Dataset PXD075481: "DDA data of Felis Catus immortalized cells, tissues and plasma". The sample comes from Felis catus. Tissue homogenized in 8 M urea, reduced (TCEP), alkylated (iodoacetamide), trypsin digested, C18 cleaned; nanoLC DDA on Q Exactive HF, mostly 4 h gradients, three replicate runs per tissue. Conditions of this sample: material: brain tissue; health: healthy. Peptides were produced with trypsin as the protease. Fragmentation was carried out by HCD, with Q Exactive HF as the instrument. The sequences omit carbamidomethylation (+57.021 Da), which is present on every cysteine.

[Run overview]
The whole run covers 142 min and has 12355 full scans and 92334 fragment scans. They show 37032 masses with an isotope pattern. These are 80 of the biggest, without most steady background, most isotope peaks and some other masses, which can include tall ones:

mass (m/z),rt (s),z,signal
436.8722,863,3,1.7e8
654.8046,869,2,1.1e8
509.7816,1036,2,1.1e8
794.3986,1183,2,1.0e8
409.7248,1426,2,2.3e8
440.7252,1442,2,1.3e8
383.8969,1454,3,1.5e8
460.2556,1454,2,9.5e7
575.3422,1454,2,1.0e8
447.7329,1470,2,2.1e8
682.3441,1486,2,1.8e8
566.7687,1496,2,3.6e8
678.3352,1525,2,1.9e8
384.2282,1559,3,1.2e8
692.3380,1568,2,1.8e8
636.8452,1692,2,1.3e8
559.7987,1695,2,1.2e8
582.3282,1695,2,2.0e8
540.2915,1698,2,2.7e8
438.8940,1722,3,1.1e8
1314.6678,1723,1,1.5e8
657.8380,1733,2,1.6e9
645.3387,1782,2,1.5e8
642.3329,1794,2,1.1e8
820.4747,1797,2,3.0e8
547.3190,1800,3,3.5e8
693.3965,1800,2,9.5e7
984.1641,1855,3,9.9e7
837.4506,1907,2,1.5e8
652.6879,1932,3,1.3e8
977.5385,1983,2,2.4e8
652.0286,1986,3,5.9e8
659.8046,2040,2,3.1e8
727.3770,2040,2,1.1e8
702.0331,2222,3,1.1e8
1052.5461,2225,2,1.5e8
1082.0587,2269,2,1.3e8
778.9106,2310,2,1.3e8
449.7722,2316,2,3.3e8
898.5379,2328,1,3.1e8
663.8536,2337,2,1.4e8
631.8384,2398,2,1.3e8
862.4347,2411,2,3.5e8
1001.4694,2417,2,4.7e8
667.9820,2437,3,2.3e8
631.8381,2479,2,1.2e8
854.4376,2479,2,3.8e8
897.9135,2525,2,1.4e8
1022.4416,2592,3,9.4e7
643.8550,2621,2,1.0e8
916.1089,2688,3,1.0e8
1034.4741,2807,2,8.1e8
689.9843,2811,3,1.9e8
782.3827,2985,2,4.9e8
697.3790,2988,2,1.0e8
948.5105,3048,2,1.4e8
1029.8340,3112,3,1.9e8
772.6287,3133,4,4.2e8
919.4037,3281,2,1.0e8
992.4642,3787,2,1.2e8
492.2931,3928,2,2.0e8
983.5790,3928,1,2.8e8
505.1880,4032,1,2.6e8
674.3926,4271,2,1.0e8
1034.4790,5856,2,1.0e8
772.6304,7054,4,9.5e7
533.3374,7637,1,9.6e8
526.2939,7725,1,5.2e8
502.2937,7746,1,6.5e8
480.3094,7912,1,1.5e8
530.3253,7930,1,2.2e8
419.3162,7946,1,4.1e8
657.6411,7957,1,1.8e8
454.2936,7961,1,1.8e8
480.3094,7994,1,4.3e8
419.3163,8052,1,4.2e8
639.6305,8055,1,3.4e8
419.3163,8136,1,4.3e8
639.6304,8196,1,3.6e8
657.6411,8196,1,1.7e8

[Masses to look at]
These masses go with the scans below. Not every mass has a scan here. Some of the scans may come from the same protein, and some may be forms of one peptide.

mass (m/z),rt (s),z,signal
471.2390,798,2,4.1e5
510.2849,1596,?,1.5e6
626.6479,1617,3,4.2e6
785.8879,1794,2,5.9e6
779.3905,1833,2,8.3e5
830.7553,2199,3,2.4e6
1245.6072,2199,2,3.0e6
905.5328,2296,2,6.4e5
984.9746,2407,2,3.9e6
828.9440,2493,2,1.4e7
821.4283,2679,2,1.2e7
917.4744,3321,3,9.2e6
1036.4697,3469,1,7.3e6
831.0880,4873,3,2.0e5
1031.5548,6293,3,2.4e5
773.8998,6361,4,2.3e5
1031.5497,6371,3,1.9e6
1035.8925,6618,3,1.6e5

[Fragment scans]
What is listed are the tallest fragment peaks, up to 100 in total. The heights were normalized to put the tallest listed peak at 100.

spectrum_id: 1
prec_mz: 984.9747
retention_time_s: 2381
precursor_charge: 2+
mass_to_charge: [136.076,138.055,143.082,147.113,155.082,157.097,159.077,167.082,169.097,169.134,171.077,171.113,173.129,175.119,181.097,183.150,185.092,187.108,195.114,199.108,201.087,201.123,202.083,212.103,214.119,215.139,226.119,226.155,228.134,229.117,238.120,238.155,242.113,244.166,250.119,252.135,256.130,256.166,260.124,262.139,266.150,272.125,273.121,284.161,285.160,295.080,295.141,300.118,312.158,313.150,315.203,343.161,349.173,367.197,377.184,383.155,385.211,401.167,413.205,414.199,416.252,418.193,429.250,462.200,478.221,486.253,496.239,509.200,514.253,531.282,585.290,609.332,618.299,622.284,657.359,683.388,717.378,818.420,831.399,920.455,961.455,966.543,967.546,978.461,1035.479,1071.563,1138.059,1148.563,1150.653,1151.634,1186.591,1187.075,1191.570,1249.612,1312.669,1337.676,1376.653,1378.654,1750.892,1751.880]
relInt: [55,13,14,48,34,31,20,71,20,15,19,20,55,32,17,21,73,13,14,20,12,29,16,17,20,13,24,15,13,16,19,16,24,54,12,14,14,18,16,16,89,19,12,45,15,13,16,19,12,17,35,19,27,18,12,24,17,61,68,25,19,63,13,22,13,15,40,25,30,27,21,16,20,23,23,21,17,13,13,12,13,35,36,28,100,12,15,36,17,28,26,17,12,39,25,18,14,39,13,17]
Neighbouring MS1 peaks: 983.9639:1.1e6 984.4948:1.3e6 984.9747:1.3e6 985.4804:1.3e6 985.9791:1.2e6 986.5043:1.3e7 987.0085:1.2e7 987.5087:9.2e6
Explained peaks:
147.113	y1
244.166	y2
315.203	y3
416.252	y4
1071.563	y10
159.077	b2
260.124	b3
226.155	y2-18
1312.669	y13-64
242.113	b3-18
462.200	b5-18
136.076	imm Y
Top candidate: TGTYGISM[+15.9949]ADVDLNVTAPK
ID confidence: highly likely, 90%
Other possibilities: none

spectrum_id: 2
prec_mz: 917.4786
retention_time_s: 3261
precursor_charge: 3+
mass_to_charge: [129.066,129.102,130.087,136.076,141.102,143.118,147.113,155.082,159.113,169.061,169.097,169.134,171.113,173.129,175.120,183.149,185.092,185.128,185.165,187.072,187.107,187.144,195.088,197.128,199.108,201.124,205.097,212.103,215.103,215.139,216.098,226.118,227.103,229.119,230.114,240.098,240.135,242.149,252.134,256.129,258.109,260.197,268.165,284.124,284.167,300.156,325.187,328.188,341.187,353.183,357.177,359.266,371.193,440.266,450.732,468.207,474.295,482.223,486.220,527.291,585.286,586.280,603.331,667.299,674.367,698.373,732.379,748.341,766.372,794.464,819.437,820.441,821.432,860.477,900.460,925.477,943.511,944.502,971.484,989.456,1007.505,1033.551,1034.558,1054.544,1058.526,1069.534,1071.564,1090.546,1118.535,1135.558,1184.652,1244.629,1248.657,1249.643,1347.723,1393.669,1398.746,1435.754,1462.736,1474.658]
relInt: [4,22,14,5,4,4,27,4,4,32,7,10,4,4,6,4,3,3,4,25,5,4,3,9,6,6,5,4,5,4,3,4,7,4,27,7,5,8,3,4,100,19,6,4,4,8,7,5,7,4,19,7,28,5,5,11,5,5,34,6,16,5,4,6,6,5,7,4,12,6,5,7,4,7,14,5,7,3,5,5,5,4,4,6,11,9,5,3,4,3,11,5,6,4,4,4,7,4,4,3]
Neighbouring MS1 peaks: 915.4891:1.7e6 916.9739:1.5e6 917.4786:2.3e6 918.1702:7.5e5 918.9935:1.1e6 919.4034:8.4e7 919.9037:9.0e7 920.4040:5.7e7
Explained peaks:
147.113	y1
284.167	y2
440.266	y4
527.291	y5
674.367	y6
900.460	y8
450.732	y8^2+
971.484	y9
1058.526	y10
1244.629	y12
205.097	b2
1069.534	b11
129.102	y1-18
130.087	y1-17
Top candidate: FGVPTGPEGQVPVAGLSVSAPEFSVGHK
ID confidence: highly likely, 90%
Other possibilities: none

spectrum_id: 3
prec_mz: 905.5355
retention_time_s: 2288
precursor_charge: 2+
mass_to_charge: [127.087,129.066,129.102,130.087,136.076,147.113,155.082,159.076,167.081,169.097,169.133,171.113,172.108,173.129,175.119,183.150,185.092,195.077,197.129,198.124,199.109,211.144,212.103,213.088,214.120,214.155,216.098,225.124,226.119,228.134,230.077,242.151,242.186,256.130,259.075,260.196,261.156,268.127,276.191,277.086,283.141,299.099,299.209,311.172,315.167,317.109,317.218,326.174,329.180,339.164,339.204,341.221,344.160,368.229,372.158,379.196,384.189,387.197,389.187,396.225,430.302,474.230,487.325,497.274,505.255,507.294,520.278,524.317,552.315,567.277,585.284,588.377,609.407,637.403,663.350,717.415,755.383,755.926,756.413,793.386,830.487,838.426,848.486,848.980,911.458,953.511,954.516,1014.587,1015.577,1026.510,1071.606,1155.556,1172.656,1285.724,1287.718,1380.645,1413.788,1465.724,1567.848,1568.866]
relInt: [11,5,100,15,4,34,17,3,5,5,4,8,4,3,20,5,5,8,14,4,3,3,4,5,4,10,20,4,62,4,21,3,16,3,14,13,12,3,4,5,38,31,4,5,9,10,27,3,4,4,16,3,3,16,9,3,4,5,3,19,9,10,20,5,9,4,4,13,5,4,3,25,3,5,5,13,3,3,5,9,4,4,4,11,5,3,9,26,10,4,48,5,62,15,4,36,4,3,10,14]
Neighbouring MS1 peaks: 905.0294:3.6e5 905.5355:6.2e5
Explained peaks:
147.113	y1
260.196	y2
317.218	y3
430.302	y4
487.325	y5
588.377	y6
717.415	y7
830.487	y8
1014.587	y10
1071.606	y11
1172.656	y12
1285.724	y13
1413.788	y14
755.926	y15^2+
1567.848	y16
848.486	y17^2+
242.186	b2
299.209	b3
524.317	b5
637.403	b6
129.102	y1-18
130.087	y1-17
507.294	b5-17
609.407	a6
228.134	internal GLG
256.130	internal TGP
283.141	internal GPQ
329.180	internal TGLG
339.204	internal PQI
341.221	internal GLGL
396.225	internal GPQI
497.274	internal PQITG
585.284	internal PSLETG
848.980	y17^2+ iso1
Top candidate: LKGPQITGPSLETGLGLK picked at isotope +1
ID confidence: almost certain, 99%
Other possibilities: none

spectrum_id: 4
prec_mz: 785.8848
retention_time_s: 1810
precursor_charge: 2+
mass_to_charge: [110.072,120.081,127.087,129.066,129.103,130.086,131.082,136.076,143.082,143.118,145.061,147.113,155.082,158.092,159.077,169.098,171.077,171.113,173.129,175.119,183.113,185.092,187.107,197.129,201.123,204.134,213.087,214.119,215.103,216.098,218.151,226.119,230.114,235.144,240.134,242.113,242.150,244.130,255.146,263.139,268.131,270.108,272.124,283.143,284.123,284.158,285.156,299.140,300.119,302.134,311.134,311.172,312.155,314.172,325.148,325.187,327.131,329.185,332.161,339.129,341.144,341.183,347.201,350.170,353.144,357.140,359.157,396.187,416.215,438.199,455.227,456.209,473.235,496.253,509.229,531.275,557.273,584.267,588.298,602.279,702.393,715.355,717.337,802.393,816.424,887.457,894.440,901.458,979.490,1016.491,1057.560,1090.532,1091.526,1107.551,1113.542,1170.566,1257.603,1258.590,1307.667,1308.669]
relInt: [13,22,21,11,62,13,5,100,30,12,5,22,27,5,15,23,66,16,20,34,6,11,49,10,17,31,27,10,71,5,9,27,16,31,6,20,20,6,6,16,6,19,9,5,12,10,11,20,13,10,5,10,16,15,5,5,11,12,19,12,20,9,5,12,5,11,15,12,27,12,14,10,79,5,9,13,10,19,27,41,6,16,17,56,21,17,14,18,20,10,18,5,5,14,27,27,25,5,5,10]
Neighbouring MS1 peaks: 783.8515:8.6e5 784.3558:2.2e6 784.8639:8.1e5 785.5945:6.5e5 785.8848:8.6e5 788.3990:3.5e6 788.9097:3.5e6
Explained peaks:
147.113	y1
204.134	y2
416.215	y4
473.235	y5
602.279	y6
715.355	y7
802.393	y8
901.458	y9
1016.491	y10
1113.542	y11
557.273	y11^2+
1170.566	y12
1257.603	y13
215.103	b2
314.172	b3
129.103	y1-18
130.086	y1-17
302.134	y3-17
455.227	y5-18
456.209	y5-17
584.267	y6-18
187.107	a2
226.119	internal VSG-18
242.113	internal SGP
244.130	internal VSG
270.108	internal GPD
284.123	internal EGP
312.155	internal PDV
327.131	internal GPDG
341.183	internal VSGP
357.140	internal SGPD
359.157	internal DVSG
Top candidate: VDVSGPDVSIEGPDGK
ID confidence: almost certain, 99%
Other possibilities: none

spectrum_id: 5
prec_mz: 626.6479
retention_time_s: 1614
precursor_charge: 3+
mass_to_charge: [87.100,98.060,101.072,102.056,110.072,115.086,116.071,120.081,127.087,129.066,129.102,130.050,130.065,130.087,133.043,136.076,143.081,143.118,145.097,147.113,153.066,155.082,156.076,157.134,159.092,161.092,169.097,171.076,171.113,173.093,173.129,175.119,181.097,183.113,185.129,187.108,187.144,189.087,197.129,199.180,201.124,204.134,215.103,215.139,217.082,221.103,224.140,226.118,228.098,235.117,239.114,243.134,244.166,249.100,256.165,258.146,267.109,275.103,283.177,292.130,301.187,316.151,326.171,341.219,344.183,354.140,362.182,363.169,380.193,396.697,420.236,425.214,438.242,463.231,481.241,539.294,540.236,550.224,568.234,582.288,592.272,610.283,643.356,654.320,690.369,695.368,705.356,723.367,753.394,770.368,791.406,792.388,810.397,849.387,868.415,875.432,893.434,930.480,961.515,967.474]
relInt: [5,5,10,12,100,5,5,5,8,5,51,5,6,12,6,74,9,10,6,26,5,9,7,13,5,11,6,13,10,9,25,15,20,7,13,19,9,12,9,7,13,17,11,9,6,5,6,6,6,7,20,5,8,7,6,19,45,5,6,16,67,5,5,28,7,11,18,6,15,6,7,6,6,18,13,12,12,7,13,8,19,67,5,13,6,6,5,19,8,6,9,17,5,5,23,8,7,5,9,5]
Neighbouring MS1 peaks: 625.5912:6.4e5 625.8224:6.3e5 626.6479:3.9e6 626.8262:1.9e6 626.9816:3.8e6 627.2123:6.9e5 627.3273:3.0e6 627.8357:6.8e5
Explained peaks:
147.113	y1
204.134	y2
301.187	y3
438.242	y4
539.294	y5
654.320	y6
753.394	y7
868.415	y8
267.109	b2
380.193	b3
481.241	b4
610.283	b5
723.367	b6
810.397	b7
129.102	y1-18
130.087	y1-17
187.108	y2-17
283.177	y3-18
420.236	y4-18
249.100	b2-18
463.231	b4-18
592.272	b5-18
705.356	b6-18
792.388	b7-18
396.697	b7-18^2+
893.434	b8-18
239.114	a2
582.288	a5
695.368	a6
127.087	internal PG-28
155.082	internal PG
161.092	internal ST-28
171.076	internal ST-18
173.129	internal IS-28
183.113	internal IS-18
187.144	internal LT-28
189.087	internal ST
197.129	internal LT-18
201.124	internal IS
215.103	internal VD
215.139	internal LT
217.082	internal DT
235.117	internal HP
243.134	internal EL
316.151	internal TVD
326.171	internal ELT-18
344.183	internal ELT
354.140	internal DTH
102.056	imm E
110.072	imm H
Top candidate: HELTEISTVDVDTHPGK
ID confidence: almost certain, 99%
Other possibilities: none

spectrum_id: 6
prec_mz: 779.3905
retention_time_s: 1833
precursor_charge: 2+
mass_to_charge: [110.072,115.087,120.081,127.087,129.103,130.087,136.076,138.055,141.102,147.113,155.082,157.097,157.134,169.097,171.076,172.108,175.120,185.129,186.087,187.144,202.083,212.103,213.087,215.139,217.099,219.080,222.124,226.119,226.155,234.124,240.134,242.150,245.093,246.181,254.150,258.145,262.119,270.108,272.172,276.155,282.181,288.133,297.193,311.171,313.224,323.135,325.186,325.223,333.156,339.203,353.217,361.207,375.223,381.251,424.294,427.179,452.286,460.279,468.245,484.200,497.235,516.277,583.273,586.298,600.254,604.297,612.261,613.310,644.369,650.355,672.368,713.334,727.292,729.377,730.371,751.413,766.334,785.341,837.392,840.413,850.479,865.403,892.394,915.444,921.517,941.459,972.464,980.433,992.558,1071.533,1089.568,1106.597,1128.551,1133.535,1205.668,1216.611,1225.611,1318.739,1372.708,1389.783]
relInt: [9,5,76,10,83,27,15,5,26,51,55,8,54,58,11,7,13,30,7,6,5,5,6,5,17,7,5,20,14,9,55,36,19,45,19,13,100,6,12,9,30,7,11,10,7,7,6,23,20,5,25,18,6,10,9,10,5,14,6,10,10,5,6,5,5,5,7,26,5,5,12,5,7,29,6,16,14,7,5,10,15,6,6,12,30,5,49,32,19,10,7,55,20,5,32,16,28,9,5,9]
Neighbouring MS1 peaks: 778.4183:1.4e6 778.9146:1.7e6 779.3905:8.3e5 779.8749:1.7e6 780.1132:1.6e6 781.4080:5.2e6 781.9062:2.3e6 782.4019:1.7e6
Explained peaks:
147.113	y1
246.181	y2
361.207	y3
460.279	y4
729.377	y7
915.444	y9
972.464	y10
1071.533	y11
1128.551	y12
1225.611	y13
613.310	y13^2+
262.119	b2
333.156	b3
586.298	b6
129.103	y1-18
130.087	y1-17
840.413	y8-18
604.297	y13-18^2+
245.093	b2-17
234.124	a2
226.119	internal APG
254.150	internal PGV
270.108	internal GPD
311.171	internal PGVG
325.186	internal APGV
497.235	internal PGVGGE
120.081	imm F
Top candidate: FNAPGVGGEGPDVDVK
ID confidence: almost certain, 99%
Other possibilities: none

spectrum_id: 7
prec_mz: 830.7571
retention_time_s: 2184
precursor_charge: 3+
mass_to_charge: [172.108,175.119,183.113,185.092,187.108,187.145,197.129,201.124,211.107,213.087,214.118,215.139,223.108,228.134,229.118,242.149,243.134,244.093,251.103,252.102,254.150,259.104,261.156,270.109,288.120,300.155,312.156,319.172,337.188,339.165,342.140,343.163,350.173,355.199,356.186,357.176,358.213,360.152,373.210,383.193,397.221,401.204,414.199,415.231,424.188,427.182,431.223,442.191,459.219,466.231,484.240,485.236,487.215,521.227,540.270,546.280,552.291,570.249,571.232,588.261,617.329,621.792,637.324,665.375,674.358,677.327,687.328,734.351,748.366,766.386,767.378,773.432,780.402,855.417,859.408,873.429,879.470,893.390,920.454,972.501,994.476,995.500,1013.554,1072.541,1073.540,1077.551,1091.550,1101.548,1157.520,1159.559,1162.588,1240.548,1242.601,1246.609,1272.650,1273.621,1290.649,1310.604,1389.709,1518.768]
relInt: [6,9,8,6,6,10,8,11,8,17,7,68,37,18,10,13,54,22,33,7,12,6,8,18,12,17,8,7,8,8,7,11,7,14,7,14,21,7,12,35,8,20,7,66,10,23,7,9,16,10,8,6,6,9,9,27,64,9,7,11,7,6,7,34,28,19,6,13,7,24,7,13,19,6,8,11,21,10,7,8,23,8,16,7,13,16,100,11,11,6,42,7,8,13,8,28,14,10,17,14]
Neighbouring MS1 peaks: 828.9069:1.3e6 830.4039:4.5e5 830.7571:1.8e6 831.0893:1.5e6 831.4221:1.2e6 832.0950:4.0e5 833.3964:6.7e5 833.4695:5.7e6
Explained peaks:
261.156	y3
358.213	y4
415.231	y5
552.291	y6
665.375	y7
780.402	y8
879.470	y9
1091.550	y11
546.280	y11^2+
1162.588	y12
1290.649	y13
1389.709	y14
1518.768	y15
243.134	b2
300.155	b3
401.204	b4
873.429	b9
972.501	b10
1101.548	b11
187.108	y2-17
1073.540	y11-18
1272.650	y13-18
1273.621	y13-17
383.193	b4-18
855.417	b9-18
215.139	a2
373.210	a4
185.092	internal PD-28
201.124	internal VE-28
211.107	internal VE-18
213.087	internal PD
214.118	internal NV
228.134	internal VQ
229.118	internal VE
259.104	internal GSN
270.109	internal EGT-18
288.120	internal EGT
312.156	internal PDV
339.165	internal EVQ-18
343.163	internal NVE
357.176	internal EVQ
360.152	internal TGSN
427.182	internal PDVD
540.270	internal PDVDI
677.327	internal PDVDIH
Top candidate: IEGTITGSNVEVQAPDVDIHGPGGK
ID confidence: almost certain, 99%
Other possibilities: none

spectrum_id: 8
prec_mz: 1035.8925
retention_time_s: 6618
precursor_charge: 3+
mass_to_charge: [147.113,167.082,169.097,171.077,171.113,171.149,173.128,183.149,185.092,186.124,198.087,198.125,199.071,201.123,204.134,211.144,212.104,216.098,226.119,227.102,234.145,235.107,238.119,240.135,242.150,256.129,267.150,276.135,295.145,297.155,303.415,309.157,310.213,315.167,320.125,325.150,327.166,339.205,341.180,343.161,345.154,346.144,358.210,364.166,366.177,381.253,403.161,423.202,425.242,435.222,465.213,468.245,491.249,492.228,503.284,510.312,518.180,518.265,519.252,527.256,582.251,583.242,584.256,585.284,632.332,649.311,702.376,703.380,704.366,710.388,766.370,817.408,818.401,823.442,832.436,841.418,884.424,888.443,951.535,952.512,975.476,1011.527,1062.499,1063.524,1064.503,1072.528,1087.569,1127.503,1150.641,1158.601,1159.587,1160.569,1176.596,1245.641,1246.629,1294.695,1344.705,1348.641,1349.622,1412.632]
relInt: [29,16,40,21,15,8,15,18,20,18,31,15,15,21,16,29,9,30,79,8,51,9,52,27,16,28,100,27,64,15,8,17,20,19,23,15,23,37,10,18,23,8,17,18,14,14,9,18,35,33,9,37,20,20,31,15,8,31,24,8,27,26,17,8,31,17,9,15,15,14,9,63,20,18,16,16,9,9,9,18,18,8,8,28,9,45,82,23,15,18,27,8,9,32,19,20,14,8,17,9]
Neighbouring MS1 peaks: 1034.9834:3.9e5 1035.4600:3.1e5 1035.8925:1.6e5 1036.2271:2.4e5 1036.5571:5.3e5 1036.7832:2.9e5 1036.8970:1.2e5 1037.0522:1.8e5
Explained peaks:
147.113	y1
204.134	y2
503.284	y5
632.332	y6
832.436	y8
1087.569	y11
1158.601	y12
1245.641	y13
1344.705	y14
510.312	b6
952.512	b11
1294.695	b14
186.124	y2-18
315.167	y3-18
226.119	b3-17
468.245	b11-17^2+
238.119	internal SAP-18
256.129	internal SAP
309.157	internal QTP-18
327.166	internal QTP
339.205	internal PQL
343.161	internal SAPS
Top candidate: GGKPGLTIGGNIQTPQLEVSAPSASIEGLEGK
ID confidence: highly likely, 90%
Other possibilities: none

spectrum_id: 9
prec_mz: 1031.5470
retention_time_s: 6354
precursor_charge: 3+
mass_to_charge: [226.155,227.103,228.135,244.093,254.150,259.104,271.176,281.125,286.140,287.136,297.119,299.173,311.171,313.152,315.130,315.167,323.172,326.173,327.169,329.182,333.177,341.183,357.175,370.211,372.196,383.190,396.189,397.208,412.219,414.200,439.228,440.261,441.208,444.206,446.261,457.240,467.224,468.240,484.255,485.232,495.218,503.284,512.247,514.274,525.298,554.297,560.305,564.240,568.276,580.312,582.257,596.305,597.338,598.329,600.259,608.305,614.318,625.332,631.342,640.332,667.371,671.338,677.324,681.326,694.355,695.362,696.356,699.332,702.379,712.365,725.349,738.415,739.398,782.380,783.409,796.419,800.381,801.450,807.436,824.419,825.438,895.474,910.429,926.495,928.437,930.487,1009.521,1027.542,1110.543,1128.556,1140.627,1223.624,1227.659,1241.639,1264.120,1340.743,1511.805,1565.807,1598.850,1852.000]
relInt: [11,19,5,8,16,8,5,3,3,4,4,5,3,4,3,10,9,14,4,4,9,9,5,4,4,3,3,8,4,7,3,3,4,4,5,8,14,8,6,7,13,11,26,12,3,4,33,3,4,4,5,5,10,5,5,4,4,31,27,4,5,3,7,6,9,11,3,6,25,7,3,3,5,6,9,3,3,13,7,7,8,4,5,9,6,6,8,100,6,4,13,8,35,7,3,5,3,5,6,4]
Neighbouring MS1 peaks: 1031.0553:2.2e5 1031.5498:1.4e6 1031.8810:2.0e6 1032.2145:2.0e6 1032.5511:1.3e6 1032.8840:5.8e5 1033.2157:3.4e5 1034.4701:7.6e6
Explained peaks:
333.177	y3
446.261	y4
503.284	y5
560.305	y6
631.342	y7
702.379	y8
801.450	y9
930.487	y10
1027.542	y11
514.274	y11^2+
1140.627	y12
1227.659	y13
1340.743	y14
1511.805	y16
1598.850	y17
926.495	y20^2+
244.093	b3
315.130	b4
485.232	b6
600.259	b7
699.332	b8
800.381	b9
928.437	b11
1128.556	b13
1241.639	b14
315.167	y3-18
614.318	y7-17
457.240	y10-17^2+
297.119	b4-18
467.224	b6-18
582.257	b7-18
681.326	b8-18
910.429	b11-18
1110.543	b13-18
1223.624	b14-18
287.136	a4
671.338	a8
227.103	internal PE
228.135	internal NI
254.150	internal PGV
259.104	internal SGN
286.140	internal GID
299.173	internal GAGI
326.173	internal PEV
329.182	internal VTGA
341.183	internal PGVS
357.175	internal AGID
397.208	internal PEVA
512.247	internal PGVSGN
Top candidate: GEGAGIDVTGAVTLPGVSGNISLPEVAAGGLEGK
ID confidence: almost certain, 99%
Other possibilities: none

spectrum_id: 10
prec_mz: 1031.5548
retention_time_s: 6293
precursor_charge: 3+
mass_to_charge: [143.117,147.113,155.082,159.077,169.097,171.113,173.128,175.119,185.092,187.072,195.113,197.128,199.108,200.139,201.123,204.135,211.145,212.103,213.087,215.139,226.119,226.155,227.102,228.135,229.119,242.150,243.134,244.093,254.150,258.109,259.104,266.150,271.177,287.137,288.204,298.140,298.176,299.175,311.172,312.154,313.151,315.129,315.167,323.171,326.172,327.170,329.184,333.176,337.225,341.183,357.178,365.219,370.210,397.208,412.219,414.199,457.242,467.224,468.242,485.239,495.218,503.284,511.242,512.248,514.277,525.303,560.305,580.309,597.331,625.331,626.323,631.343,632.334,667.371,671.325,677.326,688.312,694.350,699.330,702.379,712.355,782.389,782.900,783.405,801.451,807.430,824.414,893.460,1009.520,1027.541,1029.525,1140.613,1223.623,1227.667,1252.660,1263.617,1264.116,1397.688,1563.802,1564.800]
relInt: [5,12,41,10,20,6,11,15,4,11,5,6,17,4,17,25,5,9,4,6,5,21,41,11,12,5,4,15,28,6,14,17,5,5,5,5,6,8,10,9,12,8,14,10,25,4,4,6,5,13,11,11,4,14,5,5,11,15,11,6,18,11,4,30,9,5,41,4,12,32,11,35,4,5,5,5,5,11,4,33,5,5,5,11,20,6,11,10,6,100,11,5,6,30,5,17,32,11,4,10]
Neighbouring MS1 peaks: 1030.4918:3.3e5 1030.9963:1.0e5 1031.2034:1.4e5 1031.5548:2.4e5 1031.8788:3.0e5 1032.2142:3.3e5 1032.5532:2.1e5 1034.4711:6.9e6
Same precursor as scan 9. Recurring here: that scan's y6, y7, y8, y9, y11, y11^2+, y12 and y13.
Explained peaks:
147.113	y1
204.135	y2
333.176	y3
503.284	y5
560.305	y6
631.343	y7
702.379	y8
801.451	y9
1027.541	y11
514.277	y11^2+
1140.613	y12
1227.667	y13
187.072	b2
244.093	b3
315.129	b4
485.239	b6
699.330	b8
315.167	y3-18
457.242	y10-17^2+
1009.520	y11-18
467.224	b6-18
1223.623	b14-18
1563.802	b18-18
159.077	a2
287.137	a4
228.135	internal GAV
242.150	internal AGI
254.150	internal PGV
258.109	internal EGA
259.104	internal SGN
298.176	internal SLP
326.172	internal PEV
329.184	internal VTGA
341.183	internal PGVS
357.178	internal AGID
397.208	internal PEVA
468.242	internal PEVAA
512.248	internal PGVSGN
Top candidate: GEGAGIDVTGAVTLPGVSGNISLPEVAAGGLEGK
ID confidence: highly likely, 90%
Other possibilities: none

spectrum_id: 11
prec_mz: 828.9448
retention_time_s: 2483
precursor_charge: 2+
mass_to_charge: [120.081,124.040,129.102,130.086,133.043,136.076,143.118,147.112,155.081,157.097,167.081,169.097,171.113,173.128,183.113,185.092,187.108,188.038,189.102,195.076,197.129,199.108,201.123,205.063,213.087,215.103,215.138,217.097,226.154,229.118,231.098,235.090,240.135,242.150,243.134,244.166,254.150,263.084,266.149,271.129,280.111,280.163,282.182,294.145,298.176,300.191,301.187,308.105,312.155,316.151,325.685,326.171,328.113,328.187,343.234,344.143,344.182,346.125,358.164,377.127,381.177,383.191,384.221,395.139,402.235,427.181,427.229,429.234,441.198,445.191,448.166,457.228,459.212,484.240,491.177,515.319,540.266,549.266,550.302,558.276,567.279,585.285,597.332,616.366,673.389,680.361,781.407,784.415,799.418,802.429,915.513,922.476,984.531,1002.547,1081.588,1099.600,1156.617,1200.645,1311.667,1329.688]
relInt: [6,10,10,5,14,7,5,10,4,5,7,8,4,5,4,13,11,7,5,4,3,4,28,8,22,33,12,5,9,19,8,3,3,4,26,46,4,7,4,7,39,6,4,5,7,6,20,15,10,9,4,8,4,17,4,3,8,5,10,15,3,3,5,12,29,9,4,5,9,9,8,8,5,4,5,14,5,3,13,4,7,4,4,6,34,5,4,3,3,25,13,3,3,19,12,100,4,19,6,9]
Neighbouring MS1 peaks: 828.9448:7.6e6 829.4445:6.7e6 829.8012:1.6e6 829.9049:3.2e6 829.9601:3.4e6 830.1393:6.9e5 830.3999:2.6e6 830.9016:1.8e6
Explained peaks:
147.112	y1
244.166	y2
301.187	y3
402.235	y4
515.319	y5
616.366	y6
673.389	y7
802.429	y8
915.513	y9
1002.547	y10
1099.600	y11
550.302	y11^2+
1200.645	y12
1329.688	y13
215.103	b2
328.187	b3
457.228	b4
558.276	b5
129.102	y1-18
130.086	y1-17
226.154	y2-18
384.221	y4-18
784.415	y8-18
984.531	y10-18
1081.588	y11-18
1311.667	y13-18
540.266	b5-18
187.108	a2
300.191	a3
429.234	a4
155.081	internal GP
157.097	internal PS-28
167.081	internal PS-18
171.113	internal TP-28
173.128	internal SL-28
183.113	internal SL-18
185.092	internal PS
197.129	internal TL-18
199.108	internal TP
201.123	internal SL
213.087	internal ET-18
215.138	internal TL
229.118	internal DI
231.098	internal ET
243.134	internal IE
280.163	internal PSL-18
298.176	internal PSL
326.171	internal IET-18
344.182	internal IET
358.164	internal DIE
484.240	internal PSLEG
585.285	internal PSLEGT
Top candidate: VDIETPSLEGTLTGPK
ID confidence: almost certain, 99%
Other possibilities: none

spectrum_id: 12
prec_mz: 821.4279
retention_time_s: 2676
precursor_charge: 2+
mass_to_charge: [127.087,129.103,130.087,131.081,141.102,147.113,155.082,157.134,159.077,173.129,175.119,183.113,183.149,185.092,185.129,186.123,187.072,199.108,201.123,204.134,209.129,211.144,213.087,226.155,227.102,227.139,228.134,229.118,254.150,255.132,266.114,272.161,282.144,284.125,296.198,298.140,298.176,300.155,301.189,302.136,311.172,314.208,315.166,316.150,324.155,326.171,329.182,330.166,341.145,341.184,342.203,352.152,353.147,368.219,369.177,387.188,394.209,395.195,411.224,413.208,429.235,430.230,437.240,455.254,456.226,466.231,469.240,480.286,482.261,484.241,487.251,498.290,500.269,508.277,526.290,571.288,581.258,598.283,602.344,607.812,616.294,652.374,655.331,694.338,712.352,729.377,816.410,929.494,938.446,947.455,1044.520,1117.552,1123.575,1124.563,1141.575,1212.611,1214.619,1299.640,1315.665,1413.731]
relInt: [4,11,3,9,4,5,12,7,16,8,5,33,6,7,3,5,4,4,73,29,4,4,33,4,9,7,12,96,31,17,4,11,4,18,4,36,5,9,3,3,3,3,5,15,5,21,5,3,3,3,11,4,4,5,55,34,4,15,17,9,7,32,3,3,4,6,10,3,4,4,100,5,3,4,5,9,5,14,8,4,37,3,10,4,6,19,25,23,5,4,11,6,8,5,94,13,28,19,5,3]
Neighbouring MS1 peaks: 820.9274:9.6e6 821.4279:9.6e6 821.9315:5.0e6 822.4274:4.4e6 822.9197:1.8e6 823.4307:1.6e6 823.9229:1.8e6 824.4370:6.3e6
Explained peaks:
147.113	y1
204.134	y2
430.230	y4
487.251	y5
616.294	y6
729.377	y7
816.410	y8
929.494	y9
1044.520	y10
1141.575	y11
571.288	y11^2+
1212.611	y12
1299.640	y13
229.118	b2
342.203	b3
429.235	b4
500.269	b5
712.352	b7
129.103	y1-18
130.087	y1-17
186.123	y2-18
315.166	y3-18
316.150	y3-17
413.208	y4-17
469.240	y5-18
598.283	y6-18
411.224	b4-18
482.261	b5-18
694.338	b7-18
201.123	a2
314.208	a3
127.087	internal GP-28
131.081	internal SA-28
155.082	internal GP
159.077	internal SA
185.092	internal PD-28
187.072	internal EG
199.108	internal PE-28
213.087	internal PD
227.102	internal PE
254.150	internal ISA-18
272.161	internal ISA
282.144	internal LEG-18
284.125	internal APD
300.155	internal LEG
326.171	internal PDL
330.166	internal SLE
341.145	internal GPEG
387.188	internal DISA
526.290	internal PDLSL
655.331	internal PDLSLE
Top candidate: IDISAPDLSLEGPEGK picked at isotope +1
ID confidence: almost certain, 99%
Other possibilities: none

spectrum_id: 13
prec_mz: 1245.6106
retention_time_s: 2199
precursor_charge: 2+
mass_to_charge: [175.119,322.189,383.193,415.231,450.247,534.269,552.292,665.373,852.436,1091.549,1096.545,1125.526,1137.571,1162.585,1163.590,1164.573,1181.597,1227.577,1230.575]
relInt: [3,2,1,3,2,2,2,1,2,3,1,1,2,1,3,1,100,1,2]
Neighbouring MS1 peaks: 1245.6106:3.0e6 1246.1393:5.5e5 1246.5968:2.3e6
Same neutral mass as scan 7, in a different charge state and at about the same time. Recurring here: that scan's y5, y6, y7, y11 and y12.
Explained peaks:
415.231	y5
552.292	y6
665.373	y7
1091.549	y11
1162.585	y12
383.193	b4-18
Top candidate: IEGTITGSNVEVQAPDVDIHGPGGK
ID confidence: about even, 60%
Other possibilities: none

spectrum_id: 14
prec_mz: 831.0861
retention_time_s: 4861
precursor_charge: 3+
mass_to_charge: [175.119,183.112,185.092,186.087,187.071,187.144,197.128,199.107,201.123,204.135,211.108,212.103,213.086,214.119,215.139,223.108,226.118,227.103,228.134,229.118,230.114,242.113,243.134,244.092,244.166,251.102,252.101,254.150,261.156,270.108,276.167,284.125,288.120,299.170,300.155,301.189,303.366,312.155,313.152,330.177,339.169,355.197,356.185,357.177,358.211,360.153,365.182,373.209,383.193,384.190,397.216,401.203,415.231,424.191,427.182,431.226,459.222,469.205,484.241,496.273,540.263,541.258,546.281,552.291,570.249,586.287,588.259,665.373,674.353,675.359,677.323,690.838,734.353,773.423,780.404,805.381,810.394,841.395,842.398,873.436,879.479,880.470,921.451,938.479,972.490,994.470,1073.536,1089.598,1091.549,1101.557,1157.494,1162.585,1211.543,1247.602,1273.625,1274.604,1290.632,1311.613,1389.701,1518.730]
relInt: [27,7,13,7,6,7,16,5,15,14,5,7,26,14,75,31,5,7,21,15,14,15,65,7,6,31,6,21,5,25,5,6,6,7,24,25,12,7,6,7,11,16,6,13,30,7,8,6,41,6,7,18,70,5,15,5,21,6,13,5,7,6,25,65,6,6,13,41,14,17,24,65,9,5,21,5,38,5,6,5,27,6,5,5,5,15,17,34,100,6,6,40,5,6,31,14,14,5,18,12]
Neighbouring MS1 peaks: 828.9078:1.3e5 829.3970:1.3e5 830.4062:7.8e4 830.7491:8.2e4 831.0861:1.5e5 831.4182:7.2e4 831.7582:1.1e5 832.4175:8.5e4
Explained peaks:
204.135	y2
261.156	y3
358.211	y4
415.231	y5
552.291	y6
665.373	y7
780.404	y8
879.479	y9
1091.549	y11
546.281	y11^2+
1162.585	y12
1290.632	y13
1389.701	y14
1518.730	y15
938.479	y19^2+
243.134	b2
300.155	b3
401.203	b4
873.436	b9
972.490	b10
1101.557	b11
431.226	y9-18^2+
1073.536	y11-18
1273.625	y13-17
383.193	b4-18
496.273	b5-18
215.139	a2
373.209	a4
185.092	internal PD-28
187.071	internal EG
201.123	internal VE-28
211.108	internal VE-18
212.103	internal GPG
213.086	internal PD
214.119	internal NV
228.134	internal VQ
229.118	internal VE
270.108	internal EGT-18
284.125	internal APD
288.120	internal EGT
299.170	internal VQA
312.155	internal PDV
339.169	internal EVQ-18
357.177	internal EVQ
360.153	internal TGSN
427.182	internal PDVD
540.263	internal PDVDI
677.323	internal PDVDIH
Top candidate: IEGTITGSNVEVQAPDVDIHGPGGK picked at isotope +1
ID confidence: almost certain, 98%
Other possibilities: none

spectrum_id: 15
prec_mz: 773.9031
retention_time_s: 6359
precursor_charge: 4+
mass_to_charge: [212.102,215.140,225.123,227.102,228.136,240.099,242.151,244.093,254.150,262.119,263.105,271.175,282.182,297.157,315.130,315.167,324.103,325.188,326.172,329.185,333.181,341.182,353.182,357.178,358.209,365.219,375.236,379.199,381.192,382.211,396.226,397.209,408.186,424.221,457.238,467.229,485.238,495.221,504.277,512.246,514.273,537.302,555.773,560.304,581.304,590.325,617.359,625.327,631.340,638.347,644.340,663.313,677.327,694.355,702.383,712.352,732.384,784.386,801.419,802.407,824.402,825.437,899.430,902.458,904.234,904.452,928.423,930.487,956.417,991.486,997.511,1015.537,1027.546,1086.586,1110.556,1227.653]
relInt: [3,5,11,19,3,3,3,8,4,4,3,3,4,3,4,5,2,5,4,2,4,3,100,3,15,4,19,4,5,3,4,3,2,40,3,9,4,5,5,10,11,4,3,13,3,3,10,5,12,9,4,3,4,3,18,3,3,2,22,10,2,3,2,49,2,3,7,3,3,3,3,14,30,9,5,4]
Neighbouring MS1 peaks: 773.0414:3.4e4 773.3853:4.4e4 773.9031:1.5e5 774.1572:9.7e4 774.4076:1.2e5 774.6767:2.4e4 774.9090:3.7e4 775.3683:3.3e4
The same neutral mass as scan 9, in a different charge state and at about the same time. Shared peaks include that scan's y3, y6, y7, y8, y10, y11, y11^2+ and y13.
Explained peaks:
333.181	y3
560.304	y6
631.340	y7
702.383	y8
930.487	y10
1027.546	y11
514.273	y11^2+
1227.653	y13
244.093	b3
315.130	b4
485.238	b6
928.423	b11
315.167	y3-18
457.238	y10-17^2+
467.229	b6-18
1110.556	b13-18
228.136	internal GAV
242.151	internal AGI
254.150	internal PGV
326.172	internal PEV
341.182	internal PGVS
357.178	internal AGID
397.209	internal PEVA
512.246	internal PGVSGN
Top candidate: GEGAGIDVTGAVTLPGVSGNISLPEVAAGGLEGK
ID confidence: highly likely, 90%
Other possibilities: none

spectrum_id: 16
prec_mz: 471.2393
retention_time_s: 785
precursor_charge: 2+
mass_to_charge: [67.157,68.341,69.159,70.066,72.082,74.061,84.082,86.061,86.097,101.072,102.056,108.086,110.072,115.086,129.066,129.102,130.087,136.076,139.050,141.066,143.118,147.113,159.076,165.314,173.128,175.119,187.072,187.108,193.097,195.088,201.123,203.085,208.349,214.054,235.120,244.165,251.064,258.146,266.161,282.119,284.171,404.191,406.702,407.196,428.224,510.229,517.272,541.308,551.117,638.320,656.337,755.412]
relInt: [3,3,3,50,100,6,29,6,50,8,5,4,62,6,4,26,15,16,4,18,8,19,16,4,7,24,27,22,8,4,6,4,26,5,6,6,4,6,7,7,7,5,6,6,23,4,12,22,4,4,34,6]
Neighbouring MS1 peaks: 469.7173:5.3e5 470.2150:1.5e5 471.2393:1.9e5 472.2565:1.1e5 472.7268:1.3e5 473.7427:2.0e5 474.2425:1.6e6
Explained peaks:
147.113	y1
284.171	y2
428.224	y4
541.308	y5
656.337	y6
755.412	y7
187.072	b2
129.102	y1-18
130.087	y1-17
266.161	y2-18
638.320	y6-18
159.076	a2
258.146	a3
173.128	internal IS-28
195.088	internal GH
201.123	internal IS
282.119	internal SGH
72.082	imm V
84.082	imm K-17
86.097	imm L/I
110.072	imm H
Top candidate: ADVDISGHK
ID confidence: almost certain, 99%
Other possibilities: none

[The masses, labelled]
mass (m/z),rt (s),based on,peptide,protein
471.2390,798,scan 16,ADVDISGHK,AHNAK
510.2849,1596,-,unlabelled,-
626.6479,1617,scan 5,HELTEISTVDVDTHPGK,AHNAK
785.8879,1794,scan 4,VDVSGPDVSIEGPDGK,AHNAK
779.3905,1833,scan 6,FNAPGVGGEGPDVDVK,AHNAK
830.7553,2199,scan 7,IEGTITGSNVEVQAPDVDIHGPGGK,AHNAK
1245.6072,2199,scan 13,IEGTITGSNVEVQAPDVDIHGPGGK (uncertain),"AHNAK, if the peptide is right"
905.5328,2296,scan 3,LKGPQITGPSLETGLGLK picked at isotope +1,AHNAK
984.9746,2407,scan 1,TGTYGISM[+15.9949]ADVDLNVTAPK,AHNAK
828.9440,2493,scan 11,VDIETPSLEGTLTGPK,AHNAK
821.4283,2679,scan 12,IDISAPDLSLEGPEGK picked at isotope +1,AHNAK
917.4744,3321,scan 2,FGVPTGPEGQVPVAGLSVSAPEFSVGHK,AHNAK
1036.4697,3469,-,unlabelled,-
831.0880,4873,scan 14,IEGTITGSNVEVQAPDVDIHGPGGK picked at isotope +1,AHNAK
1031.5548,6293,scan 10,GEGAGIDVTGAVTLPGVSGNISLPEVAAGGLEGK,AHNAK
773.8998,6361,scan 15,GEGAGIDVTGAVTLPGVSGNISLPEVAAGGLEGK,AHNAK
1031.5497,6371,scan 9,GEGAGIDVTGAVTLPGVSGNISLPEVAAGGLEGK,AHNAK
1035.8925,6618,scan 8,GGKPGLTIGGNIQTPQLEVSAPSASIEGLEGK,AHNAK

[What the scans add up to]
- Scans 1, 2, 3, 4, 5, 6, 7, 8, 9, 10, 11, 12, 14, 15 and 16: 12 peptides of AHNAK nucleoprotein (AHNAK, A0ABI8ARF9). These scans cover residues 111-127, 239-316, 333-357, 375-408, 467-482, 490-508, 557-572, 697-721 and 955-970 of its 5784 residues. Scan 13 may belong here too.